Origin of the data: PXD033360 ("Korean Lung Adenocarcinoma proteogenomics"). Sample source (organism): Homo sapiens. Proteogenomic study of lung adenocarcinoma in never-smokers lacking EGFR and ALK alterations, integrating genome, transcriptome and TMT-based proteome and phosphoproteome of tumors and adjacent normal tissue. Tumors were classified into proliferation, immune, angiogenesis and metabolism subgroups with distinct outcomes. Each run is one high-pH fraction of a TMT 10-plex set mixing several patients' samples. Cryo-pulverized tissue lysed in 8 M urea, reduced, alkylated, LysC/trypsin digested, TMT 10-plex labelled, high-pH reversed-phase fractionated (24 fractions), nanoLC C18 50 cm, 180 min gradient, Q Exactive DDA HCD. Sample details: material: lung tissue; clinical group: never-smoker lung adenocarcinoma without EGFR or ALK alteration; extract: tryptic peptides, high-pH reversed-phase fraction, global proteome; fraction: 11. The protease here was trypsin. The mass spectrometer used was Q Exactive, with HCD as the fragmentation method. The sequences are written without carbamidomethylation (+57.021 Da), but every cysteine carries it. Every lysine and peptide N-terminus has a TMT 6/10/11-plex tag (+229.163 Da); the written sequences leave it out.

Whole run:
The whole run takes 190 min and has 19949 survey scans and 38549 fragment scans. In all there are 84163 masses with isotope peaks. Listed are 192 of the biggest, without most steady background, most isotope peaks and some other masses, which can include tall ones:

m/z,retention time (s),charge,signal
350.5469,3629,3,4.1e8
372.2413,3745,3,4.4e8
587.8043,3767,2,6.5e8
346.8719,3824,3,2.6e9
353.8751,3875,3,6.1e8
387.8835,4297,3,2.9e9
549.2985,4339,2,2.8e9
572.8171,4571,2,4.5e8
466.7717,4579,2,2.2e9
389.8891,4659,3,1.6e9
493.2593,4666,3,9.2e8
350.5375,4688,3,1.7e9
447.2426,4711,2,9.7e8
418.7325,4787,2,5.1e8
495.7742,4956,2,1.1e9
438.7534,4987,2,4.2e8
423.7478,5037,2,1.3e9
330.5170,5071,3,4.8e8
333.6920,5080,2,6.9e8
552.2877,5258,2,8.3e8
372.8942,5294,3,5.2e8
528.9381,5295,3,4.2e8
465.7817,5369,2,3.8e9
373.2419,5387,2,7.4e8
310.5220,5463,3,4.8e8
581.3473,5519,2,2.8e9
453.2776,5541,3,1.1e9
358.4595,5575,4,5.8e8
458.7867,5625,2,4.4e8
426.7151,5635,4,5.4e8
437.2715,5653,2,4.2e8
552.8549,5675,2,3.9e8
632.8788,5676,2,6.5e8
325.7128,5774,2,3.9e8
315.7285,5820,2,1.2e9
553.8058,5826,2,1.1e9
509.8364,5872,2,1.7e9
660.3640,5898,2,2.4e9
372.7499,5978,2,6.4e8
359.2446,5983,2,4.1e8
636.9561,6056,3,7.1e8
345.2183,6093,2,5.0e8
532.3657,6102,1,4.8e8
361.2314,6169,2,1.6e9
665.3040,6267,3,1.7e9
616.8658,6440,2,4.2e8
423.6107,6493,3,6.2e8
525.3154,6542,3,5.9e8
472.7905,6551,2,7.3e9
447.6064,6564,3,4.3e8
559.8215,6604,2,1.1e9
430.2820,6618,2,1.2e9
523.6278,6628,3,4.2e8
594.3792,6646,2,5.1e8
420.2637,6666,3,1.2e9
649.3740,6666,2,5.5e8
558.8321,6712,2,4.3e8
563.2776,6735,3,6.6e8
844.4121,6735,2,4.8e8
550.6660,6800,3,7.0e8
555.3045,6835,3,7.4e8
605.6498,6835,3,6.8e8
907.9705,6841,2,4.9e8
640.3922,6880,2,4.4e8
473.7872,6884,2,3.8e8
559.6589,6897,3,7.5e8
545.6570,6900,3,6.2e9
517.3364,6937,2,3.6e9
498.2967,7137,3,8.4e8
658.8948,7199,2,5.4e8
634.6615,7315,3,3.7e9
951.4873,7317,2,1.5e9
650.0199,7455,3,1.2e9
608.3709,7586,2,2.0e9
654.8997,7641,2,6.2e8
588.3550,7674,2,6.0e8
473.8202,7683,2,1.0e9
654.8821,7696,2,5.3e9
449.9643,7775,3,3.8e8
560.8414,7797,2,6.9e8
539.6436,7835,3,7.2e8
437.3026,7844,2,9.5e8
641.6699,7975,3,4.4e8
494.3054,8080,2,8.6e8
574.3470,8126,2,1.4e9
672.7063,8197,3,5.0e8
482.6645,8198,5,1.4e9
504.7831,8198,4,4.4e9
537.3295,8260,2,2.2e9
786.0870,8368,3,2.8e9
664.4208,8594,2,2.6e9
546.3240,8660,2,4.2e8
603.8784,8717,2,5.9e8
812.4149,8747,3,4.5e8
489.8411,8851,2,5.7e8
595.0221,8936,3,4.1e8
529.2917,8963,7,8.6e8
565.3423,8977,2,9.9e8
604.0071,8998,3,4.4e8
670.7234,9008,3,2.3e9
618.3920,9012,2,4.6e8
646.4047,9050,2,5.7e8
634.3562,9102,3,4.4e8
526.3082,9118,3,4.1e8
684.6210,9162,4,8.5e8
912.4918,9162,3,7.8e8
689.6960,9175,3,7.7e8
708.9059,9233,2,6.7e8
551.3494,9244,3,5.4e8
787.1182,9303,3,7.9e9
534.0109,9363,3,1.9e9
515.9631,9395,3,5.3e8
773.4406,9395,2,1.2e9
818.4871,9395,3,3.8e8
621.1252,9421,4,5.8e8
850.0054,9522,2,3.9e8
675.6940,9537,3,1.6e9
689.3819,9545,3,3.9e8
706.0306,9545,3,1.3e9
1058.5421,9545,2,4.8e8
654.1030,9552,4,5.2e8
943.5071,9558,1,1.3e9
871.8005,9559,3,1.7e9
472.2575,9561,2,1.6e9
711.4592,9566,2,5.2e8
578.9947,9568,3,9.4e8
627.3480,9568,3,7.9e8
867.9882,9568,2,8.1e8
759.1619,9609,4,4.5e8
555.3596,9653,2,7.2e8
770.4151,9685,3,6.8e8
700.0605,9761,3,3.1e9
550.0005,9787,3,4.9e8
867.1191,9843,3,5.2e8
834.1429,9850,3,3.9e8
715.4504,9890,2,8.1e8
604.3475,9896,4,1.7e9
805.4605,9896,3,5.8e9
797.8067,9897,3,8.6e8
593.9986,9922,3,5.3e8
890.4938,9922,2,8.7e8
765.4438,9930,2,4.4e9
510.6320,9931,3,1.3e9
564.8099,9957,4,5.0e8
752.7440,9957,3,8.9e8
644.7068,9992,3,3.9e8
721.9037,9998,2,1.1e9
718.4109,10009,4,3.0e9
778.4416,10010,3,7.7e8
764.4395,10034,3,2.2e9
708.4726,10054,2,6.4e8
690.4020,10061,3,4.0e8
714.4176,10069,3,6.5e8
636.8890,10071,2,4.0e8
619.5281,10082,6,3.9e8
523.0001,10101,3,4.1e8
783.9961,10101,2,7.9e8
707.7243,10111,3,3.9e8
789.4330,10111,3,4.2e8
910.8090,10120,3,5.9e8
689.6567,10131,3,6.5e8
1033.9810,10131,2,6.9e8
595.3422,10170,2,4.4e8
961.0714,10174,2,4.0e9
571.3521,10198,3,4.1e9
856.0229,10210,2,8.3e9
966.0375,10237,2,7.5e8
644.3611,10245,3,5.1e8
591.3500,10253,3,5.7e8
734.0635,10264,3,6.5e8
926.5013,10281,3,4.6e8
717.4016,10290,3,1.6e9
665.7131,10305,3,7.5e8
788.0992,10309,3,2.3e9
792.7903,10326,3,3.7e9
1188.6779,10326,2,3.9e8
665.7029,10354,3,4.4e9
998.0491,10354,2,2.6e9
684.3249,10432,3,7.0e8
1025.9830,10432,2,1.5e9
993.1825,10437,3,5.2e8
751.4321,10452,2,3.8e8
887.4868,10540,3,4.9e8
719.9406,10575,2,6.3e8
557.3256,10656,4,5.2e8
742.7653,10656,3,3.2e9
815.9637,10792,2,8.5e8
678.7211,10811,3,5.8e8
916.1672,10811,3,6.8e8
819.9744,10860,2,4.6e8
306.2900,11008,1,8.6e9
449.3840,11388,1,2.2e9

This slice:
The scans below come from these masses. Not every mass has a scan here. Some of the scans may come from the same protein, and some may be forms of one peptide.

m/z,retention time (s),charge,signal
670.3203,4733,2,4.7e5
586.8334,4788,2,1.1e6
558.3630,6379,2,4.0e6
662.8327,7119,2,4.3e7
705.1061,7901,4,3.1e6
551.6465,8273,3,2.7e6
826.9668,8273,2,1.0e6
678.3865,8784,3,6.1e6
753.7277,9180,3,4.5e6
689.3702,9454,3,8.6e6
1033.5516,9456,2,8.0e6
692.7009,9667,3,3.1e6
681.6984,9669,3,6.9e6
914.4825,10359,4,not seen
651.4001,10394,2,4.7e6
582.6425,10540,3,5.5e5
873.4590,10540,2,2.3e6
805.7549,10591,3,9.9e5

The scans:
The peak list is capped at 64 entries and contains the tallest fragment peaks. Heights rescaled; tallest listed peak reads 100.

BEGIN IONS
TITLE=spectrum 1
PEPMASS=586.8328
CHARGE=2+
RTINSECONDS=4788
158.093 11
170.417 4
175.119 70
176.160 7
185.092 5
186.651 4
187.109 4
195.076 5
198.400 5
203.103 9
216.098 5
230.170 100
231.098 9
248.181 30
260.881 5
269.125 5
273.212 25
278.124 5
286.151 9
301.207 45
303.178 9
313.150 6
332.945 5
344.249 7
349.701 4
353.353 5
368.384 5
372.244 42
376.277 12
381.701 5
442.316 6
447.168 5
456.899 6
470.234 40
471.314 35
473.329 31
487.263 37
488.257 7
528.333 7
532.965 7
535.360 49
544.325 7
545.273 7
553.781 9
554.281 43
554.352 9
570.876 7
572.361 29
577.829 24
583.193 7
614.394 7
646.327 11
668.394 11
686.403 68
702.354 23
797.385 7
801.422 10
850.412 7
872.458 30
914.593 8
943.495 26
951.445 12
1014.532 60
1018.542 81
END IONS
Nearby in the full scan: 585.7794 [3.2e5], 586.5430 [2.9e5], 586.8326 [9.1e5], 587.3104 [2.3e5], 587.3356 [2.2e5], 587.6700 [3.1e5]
Interpreted peaks: 175.119 [y1], 303.178 [y2], 487.263 [y4], 702.354 [y6], 801.422 [y7], 872.458 [y8], 301.207 [b1], 372.244 [b2], 471.314 [b3], 572.361 [b4], 686.403 [b5], 158.093 [y1-NH3], 286.151 [y2-NH3], 470.234 [y4-NH3], 554.352 [b4-H2O], 668.394 [b5-H2O], 273.212 [a1], 344.249 [a2], 577.829 [prec-H2O 2+], 185.092 [internal PS], 216.098 [internal TN], 313.150 [internal TNP], 230.170 [tag ion]
First choice: AAVTNPSQR (99%)

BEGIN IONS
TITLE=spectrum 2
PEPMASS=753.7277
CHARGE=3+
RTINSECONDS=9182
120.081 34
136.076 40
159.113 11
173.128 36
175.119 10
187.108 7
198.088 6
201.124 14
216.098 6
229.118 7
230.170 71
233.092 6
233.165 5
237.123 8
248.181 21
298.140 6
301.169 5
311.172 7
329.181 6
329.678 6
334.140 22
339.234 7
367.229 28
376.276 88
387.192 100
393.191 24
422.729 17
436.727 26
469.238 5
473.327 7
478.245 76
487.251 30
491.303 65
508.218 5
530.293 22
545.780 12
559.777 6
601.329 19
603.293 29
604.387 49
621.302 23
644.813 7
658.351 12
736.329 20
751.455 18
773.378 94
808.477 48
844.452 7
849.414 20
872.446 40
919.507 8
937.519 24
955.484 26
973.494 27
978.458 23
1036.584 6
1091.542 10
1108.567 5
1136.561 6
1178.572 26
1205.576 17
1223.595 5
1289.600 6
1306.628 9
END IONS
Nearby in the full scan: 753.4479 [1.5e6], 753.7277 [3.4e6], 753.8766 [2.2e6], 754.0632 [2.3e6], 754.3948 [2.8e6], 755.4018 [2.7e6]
Interpreted peaks: 376.276 [y1], 491.303 [y2], 604.387 [y3], 751.455 [y4], 808.477 [y5], 937.519 [y6], 1036.584 [y7], 367.229 [b1], 530.293 [b2], 601.329 [b3], 301.169 [b3 2+], 658.351 [b4], 329.678 [b4 2+], 773.378 [b5], 387.192 [b5 2+], 872.446 [b6], 436.727 [b6 2+], 973.494 [b7], 487.251 [b7 2+], 1136.561 [b8], 1223.595 [b9], 919.507 [y6-H2O], 955.484 [b7-H2O], 478.245 [b7-H2O 2+], 559.777 [b8-H2O 2+], 1205.576 [b9-H2O], 603.293 [b9-H2O 2+], 339.234 [a1], 844.452 [a6], 1108.567 [a8], 159.113 [internal SV-CO], 173.128 [internal VT-CO], 187.108 [internal SV], 201.124 [internal VT], 229.118 [internal VE], 334.140 [internal EGF], 120.081 [F immonium], 136.076 [Y immonium], 230.170 [tag ion]
First choice: HYAGDVTYSVEGFIDK (99%)

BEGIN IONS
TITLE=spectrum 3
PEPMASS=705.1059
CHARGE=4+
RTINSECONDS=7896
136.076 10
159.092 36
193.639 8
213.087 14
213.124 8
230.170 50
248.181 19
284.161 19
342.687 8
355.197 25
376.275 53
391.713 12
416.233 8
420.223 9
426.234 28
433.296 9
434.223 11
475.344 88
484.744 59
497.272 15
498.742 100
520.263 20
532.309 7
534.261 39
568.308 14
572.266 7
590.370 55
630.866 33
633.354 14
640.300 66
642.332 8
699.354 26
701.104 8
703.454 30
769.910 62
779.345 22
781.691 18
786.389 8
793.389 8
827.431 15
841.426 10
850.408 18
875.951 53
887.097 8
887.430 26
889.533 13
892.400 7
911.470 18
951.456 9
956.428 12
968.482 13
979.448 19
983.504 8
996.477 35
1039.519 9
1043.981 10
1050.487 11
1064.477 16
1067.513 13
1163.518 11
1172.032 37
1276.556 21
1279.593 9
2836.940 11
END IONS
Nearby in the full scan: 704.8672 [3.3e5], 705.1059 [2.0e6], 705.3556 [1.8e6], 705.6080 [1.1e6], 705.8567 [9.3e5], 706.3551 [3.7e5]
Interpreted peaks: 376.275 [y1], 475.344 [y2], 590.370 [y3], 703.454 [y4], 889.533 [y5], 630.866 [y8 2+], 769.910 [y10 2+], 827.431 [y11 2+], 875.951 [y12 2+], 911.470 [y13 2+], 193.639 [b1 2+], 434.223 [b5 2+], 996.477 [b6], 498.742 [b6 2+], 1067.513 [b7], 534.261 [b7 2+], 1279.593 [b9], 640.300 [b9 2+], 779.345 [b11 2+], 1172.032 [b17 2+], 781.691 [b17 3+], 532.309 [b2-NH3], 633.354 [b3-NH3], 793.389 [b4-NH3], 850.408 [b5-NH3], 979.448 [b6-NH3], 1050.487 [b7-NH3], 892.400 [b13-NH3 2+], 956.428 [b14-NH3 2+], 1163.518 [b17-NH3 2+], 968.482 [a6], 1039.519 [a7], 213.087 [internal PD], 136.076 [Y immonium], 159.092 [W immonium], 230.170 [tag ion]
First choice: RYTCGEAPDYDRSQWLDVK (99%)

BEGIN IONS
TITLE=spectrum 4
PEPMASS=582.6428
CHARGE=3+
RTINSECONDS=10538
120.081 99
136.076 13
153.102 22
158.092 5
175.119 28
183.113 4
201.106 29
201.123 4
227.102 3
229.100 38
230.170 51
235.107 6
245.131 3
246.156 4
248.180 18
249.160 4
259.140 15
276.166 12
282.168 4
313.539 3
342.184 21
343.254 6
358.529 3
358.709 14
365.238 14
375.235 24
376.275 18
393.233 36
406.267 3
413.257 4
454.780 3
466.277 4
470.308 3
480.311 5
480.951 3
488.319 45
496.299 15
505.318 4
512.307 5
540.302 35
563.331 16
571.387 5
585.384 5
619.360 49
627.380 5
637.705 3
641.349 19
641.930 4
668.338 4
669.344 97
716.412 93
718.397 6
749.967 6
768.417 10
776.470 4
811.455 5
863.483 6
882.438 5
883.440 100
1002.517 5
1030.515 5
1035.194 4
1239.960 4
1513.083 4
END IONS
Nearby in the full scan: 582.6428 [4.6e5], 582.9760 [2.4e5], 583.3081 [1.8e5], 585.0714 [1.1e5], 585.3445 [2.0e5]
Interpreted peaks: 175.119 [y1], 276.166 [y2], 375.235 [y3], 488.319 [y4], 619.360 [y5], 716.412 [y6], 358.709 [y6 2+], 863.483 [y7], 393.233 [b1], 540.302 [b2], 669.344 [b3], 768.417 [b4], 883.440 [b5], 1030.515 [b6], 158.092 [y1-NH3], 259.140 [y2-NH3], 470.308 [y4-H2O], 668.338 [y11-H2O 2+], 365.238 [a1], 512.307 [a2], 641.349 [a3], 1002.517 [a6], 183.113 [internal VT-H2O], 201.106 [internal PM-CO], 201.123 [internal VT], 229.100 [internal PM], 245.131 [internal FP], 342.184 [internal PMI], 120.081 [F immonium], 136.076 [Y immonium], 230.170 [tag ion]
First choice: YFEVDFPMIVTR (99%)

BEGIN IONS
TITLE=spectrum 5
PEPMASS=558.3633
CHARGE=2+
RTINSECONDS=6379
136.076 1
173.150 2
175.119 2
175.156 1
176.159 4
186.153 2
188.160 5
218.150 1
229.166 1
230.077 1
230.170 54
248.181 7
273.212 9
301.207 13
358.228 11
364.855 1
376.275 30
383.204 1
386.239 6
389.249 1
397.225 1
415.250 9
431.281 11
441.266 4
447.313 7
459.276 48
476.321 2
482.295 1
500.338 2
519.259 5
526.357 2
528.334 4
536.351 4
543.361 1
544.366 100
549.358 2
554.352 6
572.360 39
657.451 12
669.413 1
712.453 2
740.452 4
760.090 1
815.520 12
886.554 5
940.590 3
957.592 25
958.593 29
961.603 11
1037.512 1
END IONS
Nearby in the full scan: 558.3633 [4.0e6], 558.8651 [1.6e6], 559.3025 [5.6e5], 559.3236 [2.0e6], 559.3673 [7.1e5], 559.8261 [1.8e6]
Interpreted peaks: 376.275 [y1], 447.313 [y2], 544.366 [y3], 657.451 [y4], 815.520 [y6], 301.207 [b1], 358.228 [b2], 459.276 [b3], 572.360 [b4], 669.413 [b5], 740.452 [b6], 526.357 [y3-H2O], 441.266 [b3-H2O], 554.352 [b4-H2O], 273.212 [a1], 431.281 [a3], 712.453 [a6], 549.358 [prec-H2O 2+], 230.170 [tag ion]
First choice: AGTLPAK (99%)

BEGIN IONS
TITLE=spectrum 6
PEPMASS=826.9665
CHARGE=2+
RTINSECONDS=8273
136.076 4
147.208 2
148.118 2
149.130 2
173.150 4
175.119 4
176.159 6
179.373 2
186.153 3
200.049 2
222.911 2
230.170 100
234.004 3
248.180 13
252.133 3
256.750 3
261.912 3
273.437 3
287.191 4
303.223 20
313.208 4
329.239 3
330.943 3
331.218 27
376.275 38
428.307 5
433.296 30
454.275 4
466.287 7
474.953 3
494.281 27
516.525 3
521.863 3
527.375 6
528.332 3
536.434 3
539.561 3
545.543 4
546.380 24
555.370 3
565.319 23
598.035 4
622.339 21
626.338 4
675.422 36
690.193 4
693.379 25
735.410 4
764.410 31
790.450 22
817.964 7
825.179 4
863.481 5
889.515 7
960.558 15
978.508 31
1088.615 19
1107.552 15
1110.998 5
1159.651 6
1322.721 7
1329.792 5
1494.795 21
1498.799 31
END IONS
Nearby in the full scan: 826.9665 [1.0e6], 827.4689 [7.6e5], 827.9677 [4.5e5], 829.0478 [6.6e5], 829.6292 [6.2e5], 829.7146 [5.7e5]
Interpreted peaks: 376.275 [y1], 433.296 [y2], 546.380 [y3], 675.422 [y4], 790.450 [y5], 889.515 [y6], 960.558 [y7], 1088.615 [y9], 1159.651 [y10], 1322.721 [y11], 331.218 [b1], 494.281 [b2], 565.319 [b3], 622.339 [b4], 693.379 [b5], 764.410 [b6], 863.481 [b7], 978.508 [b8], 1107.552 [b9], 303.223 [a1], 466.287 [a2], 817.964 [prec-H2O 2+], 136.076 [Y immonium], 230.170 [tag ion]
First choice: TYAGAAVDELGK (99%)

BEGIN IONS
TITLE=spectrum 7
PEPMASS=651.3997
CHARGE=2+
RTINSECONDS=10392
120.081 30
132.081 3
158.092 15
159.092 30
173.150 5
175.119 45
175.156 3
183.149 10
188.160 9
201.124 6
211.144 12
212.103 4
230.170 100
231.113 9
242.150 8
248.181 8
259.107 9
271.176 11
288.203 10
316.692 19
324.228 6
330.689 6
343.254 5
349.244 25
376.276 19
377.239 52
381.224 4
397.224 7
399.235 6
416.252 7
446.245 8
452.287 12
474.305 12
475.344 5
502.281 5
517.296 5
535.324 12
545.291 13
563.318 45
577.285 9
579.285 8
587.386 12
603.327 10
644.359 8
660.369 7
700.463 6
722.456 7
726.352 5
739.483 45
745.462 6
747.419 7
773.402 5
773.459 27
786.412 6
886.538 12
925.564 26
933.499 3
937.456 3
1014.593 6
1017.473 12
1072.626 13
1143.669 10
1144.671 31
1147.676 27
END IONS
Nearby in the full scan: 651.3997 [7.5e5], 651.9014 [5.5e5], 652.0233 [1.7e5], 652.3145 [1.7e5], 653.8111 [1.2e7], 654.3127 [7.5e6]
Interpreted peaks: 175.119 [y1], 288.203 [y2], 739.483 [y6], 925.564 [y7], 377.239 [b1], 563.318 [b2], 660.369 [b3], 773.459 [b4], 886.538 [b5], 1014.593 [b6], 158.092 [y1-NH3], 271.176 [y2-NH3], 399.235 [y3-NH3], 722.456 [y6-NH3], 349.244 [a1], 535.324 [a2], 745.462 [a4], 183.149 [internal PI-CO], 211.144 [internal PI], 242.150 [internal IQ], 324.228 [internal PII], 397.224 [internal WPI], 452.287 [internal PIIQ], 120.081 [F immonium], 159.092 [W immonium], 230.170 [tag ion]
First choice: FWPIIQIR (99%)

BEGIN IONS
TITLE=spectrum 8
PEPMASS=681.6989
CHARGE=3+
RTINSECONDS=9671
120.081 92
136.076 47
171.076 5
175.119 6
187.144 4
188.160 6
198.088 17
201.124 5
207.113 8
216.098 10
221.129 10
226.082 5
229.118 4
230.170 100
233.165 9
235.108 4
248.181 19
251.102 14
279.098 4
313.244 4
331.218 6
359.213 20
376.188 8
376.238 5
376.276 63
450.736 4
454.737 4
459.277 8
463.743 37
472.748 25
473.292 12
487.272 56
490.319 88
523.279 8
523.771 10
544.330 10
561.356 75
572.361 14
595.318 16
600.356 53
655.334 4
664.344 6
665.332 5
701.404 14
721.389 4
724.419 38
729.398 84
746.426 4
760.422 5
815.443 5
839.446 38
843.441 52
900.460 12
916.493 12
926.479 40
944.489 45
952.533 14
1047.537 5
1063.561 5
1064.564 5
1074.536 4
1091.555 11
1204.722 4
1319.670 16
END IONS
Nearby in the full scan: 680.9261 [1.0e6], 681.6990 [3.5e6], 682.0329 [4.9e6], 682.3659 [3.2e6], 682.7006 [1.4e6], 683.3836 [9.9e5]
Interpreted peaks: 376.276 [y1], 490.319 [y2], 561.356 [y3], 724.419 [y4], 839.446 [y5], 952.533 [y6], 359.213 [b1], 487.272 [b2], 600.356 [b3], 729.398 [b4], 843.441 [b5], 944.489 [b6], 1091.555 [b7], 1319.670 [b9], 473.292 [y2-NH3], 544.330 [y3-NH3], 926.479 [b6-H2O], 1074.536 [b7-NH3], 331.218 [a1], 459.277 [a2], 572.361 [a3], 701.404 [a4], 815.443 [a5], 916.493 [a6], 1063.561 [a7], 198.088 [internal NT-H2O], 201.124 [internal LD-CO], 207.113 [internal YA-CO], 216.098 [internal NT], 229.118 [internal LD], 235.108 [internal YA], 251.102 [internal DY-CO], 279.098 [internal DY], 376.188 [internal FLD], 120.081 [F immonium], 136.076 [Y immonium], 230.170 [tag ion], 1064.564 [a7 isotope]
First choice: EQLENTFLDYANK (99%)

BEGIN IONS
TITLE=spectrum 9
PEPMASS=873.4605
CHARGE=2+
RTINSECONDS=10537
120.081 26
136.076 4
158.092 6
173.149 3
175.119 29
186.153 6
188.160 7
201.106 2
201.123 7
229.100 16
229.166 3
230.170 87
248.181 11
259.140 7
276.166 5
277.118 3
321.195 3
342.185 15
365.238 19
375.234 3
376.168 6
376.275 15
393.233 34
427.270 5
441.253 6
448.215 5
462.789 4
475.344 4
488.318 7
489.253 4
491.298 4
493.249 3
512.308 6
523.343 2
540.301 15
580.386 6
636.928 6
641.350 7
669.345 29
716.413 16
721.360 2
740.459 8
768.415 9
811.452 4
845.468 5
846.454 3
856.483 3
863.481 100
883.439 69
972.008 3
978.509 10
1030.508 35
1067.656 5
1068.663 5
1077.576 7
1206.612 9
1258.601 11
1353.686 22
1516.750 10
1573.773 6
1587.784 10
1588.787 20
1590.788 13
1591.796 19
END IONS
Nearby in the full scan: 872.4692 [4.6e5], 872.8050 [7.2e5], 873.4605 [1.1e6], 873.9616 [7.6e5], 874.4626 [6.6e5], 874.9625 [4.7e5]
The same neutral mass as scan 4, in a different charge state and at about the same time. Shared peaks include that scan's b5, b6, y1, y2, y3, y4, y6 and y7.
Interpreted peaks: 175.119 [y1], 276.166 [y2], 375.234 [y3], 488.318 [y4], 716.413 [y6], 863.481 [y7], 978.509 [y8], 1077.576 [y9], 1206.612 [y10], 1353.686 [y11], 393.233 [b1], 540.301 [b2], 669.345 [b3], 768.415 [b4], 883.439 [b5], 1030.508 [b6], 1258.601 [b8], 158.092 [y1-NH3], 259.140 [y2-NH3], 845.468 [y7-H2O], 846.454 [y7-NH3], 365.238 [a1], 512.308 [a2], 641.350 [a3], 201.106 [internal PM-CO], 201.123 [internal VT], 229.100 [internal PM], 277.118 [internal FE], 342.185 [internal PMI], 376.168 [internal FPM], 441.253 [internal PMIV], 489.253 [internal FPMI], 120.081 [F immonium], 136.076 [Y immonium], 230.170 [tag ion]
First choice: YFEVDFPMIVTR (99%)

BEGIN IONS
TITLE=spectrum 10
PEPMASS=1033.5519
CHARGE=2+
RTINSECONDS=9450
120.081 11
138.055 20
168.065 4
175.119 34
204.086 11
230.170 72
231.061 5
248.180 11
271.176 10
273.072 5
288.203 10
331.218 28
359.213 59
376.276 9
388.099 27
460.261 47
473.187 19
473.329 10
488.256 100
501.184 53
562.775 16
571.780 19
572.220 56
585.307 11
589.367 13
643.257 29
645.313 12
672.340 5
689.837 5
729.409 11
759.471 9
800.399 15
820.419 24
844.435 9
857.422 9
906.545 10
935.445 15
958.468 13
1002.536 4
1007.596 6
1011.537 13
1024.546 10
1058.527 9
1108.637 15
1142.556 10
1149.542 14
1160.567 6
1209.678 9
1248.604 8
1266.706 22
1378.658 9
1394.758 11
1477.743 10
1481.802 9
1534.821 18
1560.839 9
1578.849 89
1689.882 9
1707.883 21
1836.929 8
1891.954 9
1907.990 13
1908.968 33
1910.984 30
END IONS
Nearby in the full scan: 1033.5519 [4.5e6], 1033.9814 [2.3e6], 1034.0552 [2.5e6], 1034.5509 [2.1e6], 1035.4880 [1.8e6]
Interpreted peaks: 175.119 [y1], 288.203 [y2], 589.367 [y5], 759.471 [y7], 906.545 [y8], 1007.596 [y9], 1108.637 [y10], 1209.678 [y11], 1266.706 [y12], 1394.758 [y13], 1481.802 [y14], 1578.849 [y15], 1707.883 [y16], 359.213 [b1], 488.256 [b2], 585.307 [b3], 672.340 [b4], 800.399 [b5], 857.422 [b6], 958.468 [b7], 1160.567 [b9], 1378.658 [b11], 1477.743 [b12], 271.176 [y2-NH3], 1560.839 [y15-H2O], 1689.882 [y16-H2O], 1142.556 [b9-H2O], 331.218 [a1], 460.261 [a2], 1024.546 [prec-H2O 2+], 120.081 [F immonium], 230.170 [tag ion]
First choice: Q[+0.9840]EPSQGTTTFAVTSILR (99%)

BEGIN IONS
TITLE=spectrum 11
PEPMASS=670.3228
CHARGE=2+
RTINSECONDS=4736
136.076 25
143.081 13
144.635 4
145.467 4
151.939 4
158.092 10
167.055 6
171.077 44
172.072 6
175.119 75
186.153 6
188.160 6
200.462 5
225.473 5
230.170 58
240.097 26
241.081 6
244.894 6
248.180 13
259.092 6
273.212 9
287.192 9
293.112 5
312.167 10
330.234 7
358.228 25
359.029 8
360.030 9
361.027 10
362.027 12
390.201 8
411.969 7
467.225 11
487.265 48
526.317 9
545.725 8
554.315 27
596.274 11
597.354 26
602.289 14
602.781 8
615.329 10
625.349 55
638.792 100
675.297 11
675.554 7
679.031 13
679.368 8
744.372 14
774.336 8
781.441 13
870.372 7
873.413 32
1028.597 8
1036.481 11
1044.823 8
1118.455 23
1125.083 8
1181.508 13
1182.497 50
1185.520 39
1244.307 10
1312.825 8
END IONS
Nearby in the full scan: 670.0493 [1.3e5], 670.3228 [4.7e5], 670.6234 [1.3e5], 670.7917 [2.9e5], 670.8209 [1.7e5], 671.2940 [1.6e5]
Interpreted peaks: 175.119 [y1], 467.225 [y3], 358.228 [b1], 487.265 [b2], 615.329 [b3], 744.372 [b4], 873.413 [b5], 1036.481 [b6], 158.092 [y1-NH3], 330.234 [a1], 136.076 [Y immonium], 230.170 [tag ion]
First choice: QEQEEYER (99%)

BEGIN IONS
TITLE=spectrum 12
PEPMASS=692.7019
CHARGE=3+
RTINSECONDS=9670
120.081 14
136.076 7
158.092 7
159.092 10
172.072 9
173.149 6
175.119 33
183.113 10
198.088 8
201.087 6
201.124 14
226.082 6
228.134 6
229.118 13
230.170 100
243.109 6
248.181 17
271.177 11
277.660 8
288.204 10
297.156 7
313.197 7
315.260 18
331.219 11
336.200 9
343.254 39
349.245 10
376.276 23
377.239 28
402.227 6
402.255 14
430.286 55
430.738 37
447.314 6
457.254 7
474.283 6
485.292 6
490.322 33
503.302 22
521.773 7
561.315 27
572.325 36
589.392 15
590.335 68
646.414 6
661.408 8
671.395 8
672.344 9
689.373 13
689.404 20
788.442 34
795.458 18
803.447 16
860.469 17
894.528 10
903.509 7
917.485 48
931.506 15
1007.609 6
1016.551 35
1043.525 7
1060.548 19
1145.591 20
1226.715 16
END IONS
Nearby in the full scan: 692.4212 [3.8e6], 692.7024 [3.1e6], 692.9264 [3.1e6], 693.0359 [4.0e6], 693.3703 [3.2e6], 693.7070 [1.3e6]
Interpreted peaks: 175.119 [y1], 288.204 [y2], 474.283 [y3], 561.315 [y4], 689.373 [y5], 788.442 [y6], 917.485 [y7], 1016.551 [y8], 1145.591 [y9], 331.219 [b1], 402.255 [b2], 503.302 [b3], 590.335 [b4], 689.404 [b5], 803.447 [b6], 860.469 [b7], 931.506 [b8], 1060.548 [b9], 158.092 [y1-NH3], 271.177 [y2-NH3], 457.254 [y3-NH3], 672.344 [y5-NH3], 485.292 [b3-H2O], 572.325 [b4-H2O], 671.395 [b5-H2O], 1043.525 [b9-NH3], 661.408 [a5], 903.509 [a8], 172.072 [internal NG], 201.087 [internal AE], 201.124 [internal EV-CO], 228.134 [internal VQ], 229.118 [internal EV], 243.109 [internal NGA], 159.092 [W immonium], 230.170 [tag ion]
First choice: TATSVNGAEVEVQSWLR (99%)
Probable co-eluting peptide: FLVGFTNK, charge 2, m/z 692.42; its peaks: 376.276 [y1], 490.322 [b2], 589.392 [b3], 646.414 [b4], 795.458 [y5], 894.528 [b6], 1007.609 [y7]

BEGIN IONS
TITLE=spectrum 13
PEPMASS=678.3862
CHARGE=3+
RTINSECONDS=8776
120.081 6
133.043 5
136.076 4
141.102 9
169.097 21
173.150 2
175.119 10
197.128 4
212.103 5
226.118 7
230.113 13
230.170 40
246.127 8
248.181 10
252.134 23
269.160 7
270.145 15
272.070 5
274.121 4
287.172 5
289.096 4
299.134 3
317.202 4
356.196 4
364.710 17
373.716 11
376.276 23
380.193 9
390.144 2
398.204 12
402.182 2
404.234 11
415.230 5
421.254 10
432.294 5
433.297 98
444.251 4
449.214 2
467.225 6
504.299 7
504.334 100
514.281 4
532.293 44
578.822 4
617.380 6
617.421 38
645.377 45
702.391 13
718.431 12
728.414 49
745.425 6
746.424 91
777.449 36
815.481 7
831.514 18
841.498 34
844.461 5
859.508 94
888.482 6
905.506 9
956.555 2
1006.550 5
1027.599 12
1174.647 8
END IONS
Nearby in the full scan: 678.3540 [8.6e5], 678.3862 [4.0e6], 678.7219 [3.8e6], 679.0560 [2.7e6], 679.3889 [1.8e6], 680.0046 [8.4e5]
Interpreted peaks: 376.276 [y1], 433.297 [y2], 504.334 [y3], 617.421 [y4], 777.449 [y5], 905.506 [y6], 1006.550 [y7], 1174.647 [y9], 317.202 [b1], 404.234 [b2], 532.293 [b3], 645.377 [b4], 746.424 [b5], 859.508 [b6], 956.555 [b7], 1027.599 [b8], 888.482 [y6-NH3], 578.822 [y9-H2O 2+], 514.281 [b3-H2O], 728.414 [b5-H2O], 841.498 [b6-H2O], 504.299 [a3], 617.380 [a4], 718.431 [a5], 831.514 [a6], 141.102 [internal PA-CO], 169.097 [internal PA], 212.103 [internal TQ-H2O], 230.113 [internal TQ], 246.127 [internal CL-CO], 252.134 [internal PAT-H2O], 270.145 [internal PAT], 274.121 [internal CL], 289.096 [internal QC], 390.144 [internal TQC], 398.204 [internal PATQ], 402.182 [internal QCL], 133.043 [C(cam) immonium], 230.170 [tag ion]
First choice: SSQLTLPATQCLAGK (99%)

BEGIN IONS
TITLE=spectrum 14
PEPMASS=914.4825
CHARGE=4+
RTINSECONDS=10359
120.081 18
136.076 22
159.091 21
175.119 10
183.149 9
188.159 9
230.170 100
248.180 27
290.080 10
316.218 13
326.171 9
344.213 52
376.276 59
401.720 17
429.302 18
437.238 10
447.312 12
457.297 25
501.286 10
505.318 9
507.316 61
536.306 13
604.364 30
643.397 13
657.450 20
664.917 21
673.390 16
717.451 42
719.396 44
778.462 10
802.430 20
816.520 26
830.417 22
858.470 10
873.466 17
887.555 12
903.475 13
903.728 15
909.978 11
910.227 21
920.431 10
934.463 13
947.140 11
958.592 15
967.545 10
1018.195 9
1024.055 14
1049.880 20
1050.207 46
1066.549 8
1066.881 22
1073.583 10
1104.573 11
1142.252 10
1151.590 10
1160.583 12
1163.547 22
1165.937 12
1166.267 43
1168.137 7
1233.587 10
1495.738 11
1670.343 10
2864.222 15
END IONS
Interpreted peaks: 376.276 [y1], 507.316 [y2], 719.396 [y4], 934.463 [y13 2+], 1163.547 [y17 2+], 1066.549 [y25 3+], 344.213 [b1], 457.297 [b2], 604.364 [b3], 717.451 [b4], 816.520 [b5], 887.555 [b6], 958.592 [b7], 664.917 [b10 2+], 967.545 [b15 2+], 1049.880 [b25 3+], 858.470 [y5-NH3], 316.218 [a1], 429.302 [a2], 909.978 [prec-NH3 4+], 120.081 [F immonium], 159.091 [W immonium], 230.170 [tag ion], 910.227 [prec-NH3 4+ isotope], 1050.207 [b25 3+ isotope], 1066.881 [y25 3+ isotope]
First choice: NIFLVAATLRPETMFGQTNCWVRPDMK selected as M+1 (90%)

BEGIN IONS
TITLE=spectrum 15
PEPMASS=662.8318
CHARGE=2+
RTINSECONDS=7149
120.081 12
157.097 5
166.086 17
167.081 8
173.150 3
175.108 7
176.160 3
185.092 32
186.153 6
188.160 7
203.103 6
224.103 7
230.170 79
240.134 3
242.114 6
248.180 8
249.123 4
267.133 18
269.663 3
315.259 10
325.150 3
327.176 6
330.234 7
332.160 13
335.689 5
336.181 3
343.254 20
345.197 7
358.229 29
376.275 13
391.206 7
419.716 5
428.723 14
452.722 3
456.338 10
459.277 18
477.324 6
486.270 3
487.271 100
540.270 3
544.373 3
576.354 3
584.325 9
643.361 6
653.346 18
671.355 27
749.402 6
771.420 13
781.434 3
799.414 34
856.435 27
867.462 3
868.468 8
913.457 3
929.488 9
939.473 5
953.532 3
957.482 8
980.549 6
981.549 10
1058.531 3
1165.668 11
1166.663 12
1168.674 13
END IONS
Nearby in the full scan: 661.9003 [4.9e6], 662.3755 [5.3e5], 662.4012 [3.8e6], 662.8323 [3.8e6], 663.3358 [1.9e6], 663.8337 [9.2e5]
Interpreted peaks: 166.086 [y1], 267.133 [y2], 358.229 [b1], 487.271 [b2], 584.325 [b3], 671.355 [b4], 799.414 [b5], 856.435 [b6], 957.482 [b7], 1058.531 [b8], 249.123 [y2-H2O], 653.346 [b4-H2O], 939.473 [b7-H2O], 330.234 [a1], 459.277 [a2], 643.361 [a4], 771.420 [a5], 929.488 [a7], 157.097 [internal PS-CO], 167.081 [internal PS-H2O], 175.108 [internal TT-CO], 185.092 [internal PS], 203.103 [internal TT], 120.081 [F immonium], 230.170 [tag ion]
First choice: QEPSQGTTTF (99%)

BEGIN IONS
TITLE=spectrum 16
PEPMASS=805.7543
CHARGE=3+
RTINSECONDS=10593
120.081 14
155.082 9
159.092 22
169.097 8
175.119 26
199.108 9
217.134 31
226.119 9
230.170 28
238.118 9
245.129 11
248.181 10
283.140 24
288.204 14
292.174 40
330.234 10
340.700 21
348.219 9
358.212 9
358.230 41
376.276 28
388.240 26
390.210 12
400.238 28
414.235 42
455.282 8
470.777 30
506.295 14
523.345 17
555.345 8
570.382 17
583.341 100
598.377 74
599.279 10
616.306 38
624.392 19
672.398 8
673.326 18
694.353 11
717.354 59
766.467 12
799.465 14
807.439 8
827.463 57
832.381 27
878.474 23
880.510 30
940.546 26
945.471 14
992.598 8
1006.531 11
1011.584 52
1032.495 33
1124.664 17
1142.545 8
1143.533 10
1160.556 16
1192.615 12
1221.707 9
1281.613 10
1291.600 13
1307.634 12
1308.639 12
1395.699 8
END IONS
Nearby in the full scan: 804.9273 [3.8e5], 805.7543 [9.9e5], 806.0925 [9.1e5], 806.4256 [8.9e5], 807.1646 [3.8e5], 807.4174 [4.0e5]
Interpreted peaks: 175.119 [y1], 390.210 [y3], 616.306 [y5], 717.354 [y6], 832.381 [y7], 945.471 [y8], 1032.495 [y9], 1160.556 [y10], 1291.600 [y11], 358.230 [b1], 455.282 [b2], 583.341 [b3], 827.463 [b5], 940.546 [b6], 1011.584 [b7], 1124.664 [b8], 599.279 [y5-NH3], 1142.545 [y10-H2O], 1143.533 [y10-NH3], 330.234 [a1], 555.345 [a3], 799.465 [a5], 199.108 [internal TP], 217.134 [internal PF-CO], 226.119 [internal PQ], 245.129 [internal PF], 358.212 [internal PFL], 120.081 [F immonium], 230.170 [tag ion]
First choice: QPQPFLALMQSLDTPETNR (99%)

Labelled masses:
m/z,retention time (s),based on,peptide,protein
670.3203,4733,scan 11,QEQEEYER,MYO1G
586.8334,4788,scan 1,AAVTNPSQR,MYO1G
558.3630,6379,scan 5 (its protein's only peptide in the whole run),AGTLPAK,PTGR3 (rests on one peptide)
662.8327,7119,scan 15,QEPSQGTTTF,IGHA1
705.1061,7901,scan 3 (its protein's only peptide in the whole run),RYTCGEAPDYDRSQWLDVK,GSTM3 (rests on one peptide)
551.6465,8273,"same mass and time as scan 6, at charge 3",TYAGAAVDELGK,PEBP1
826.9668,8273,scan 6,TYAGAAVDELGK,PEBP1
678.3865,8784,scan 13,SSQLTLPATQCLAGK,IGHA1
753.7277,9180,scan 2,HYAGDVTYSVEGFIDK,MYO1G
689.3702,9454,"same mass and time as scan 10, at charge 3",Q[+0.9840]EPSQGTTTFAVTSILR,IGHA1
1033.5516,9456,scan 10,Q[+0.9840]EPSQGTTTFAVTSILR,IGHA1
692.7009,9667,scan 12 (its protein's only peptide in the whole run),TATSVNGAEVEVQSWLR,STON2 (rests on one peptide)
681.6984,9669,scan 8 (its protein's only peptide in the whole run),EQLENTFLDYANK,CALHM5 (rests on one peptide)
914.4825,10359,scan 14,NIFLVAATLRPETMFGQTNCWVRPDMK selected as M+1,LARS1
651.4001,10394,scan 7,FWPIIQIR,CUL7 (or a close relative)
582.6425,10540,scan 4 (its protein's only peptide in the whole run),YFEVDFPMIVTR,LCMT1 (rests on one peptide)
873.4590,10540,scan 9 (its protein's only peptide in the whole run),YFEVDFPMIVTR,LCMT1 (rests on one peptide)
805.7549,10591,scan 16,QPQPFLALMQSLDTPETNR,CUL7

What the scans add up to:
- Scans 1, 2 and 11: 3 peptides of Unconventional myosin-Ig (MYO1G, B0I1T2). These scans cover residues 120-128, 430-437 and 519-534 of its 1018 residues.
- Scans 7 and 16: 2 peptides of Cullin-7 (CUL7, Q14999). These scans cover residues 662-680 and 941-948 of its 1698 residues. 1 of the peptides could also come from a close relative.
- Scans 10, 13 and 15: 3 peptides of Immunoglobulin heavy constant alpha 1 (IGHA1, P01876). These scans cover residues 67-81 and 283-299 of its 398 residues.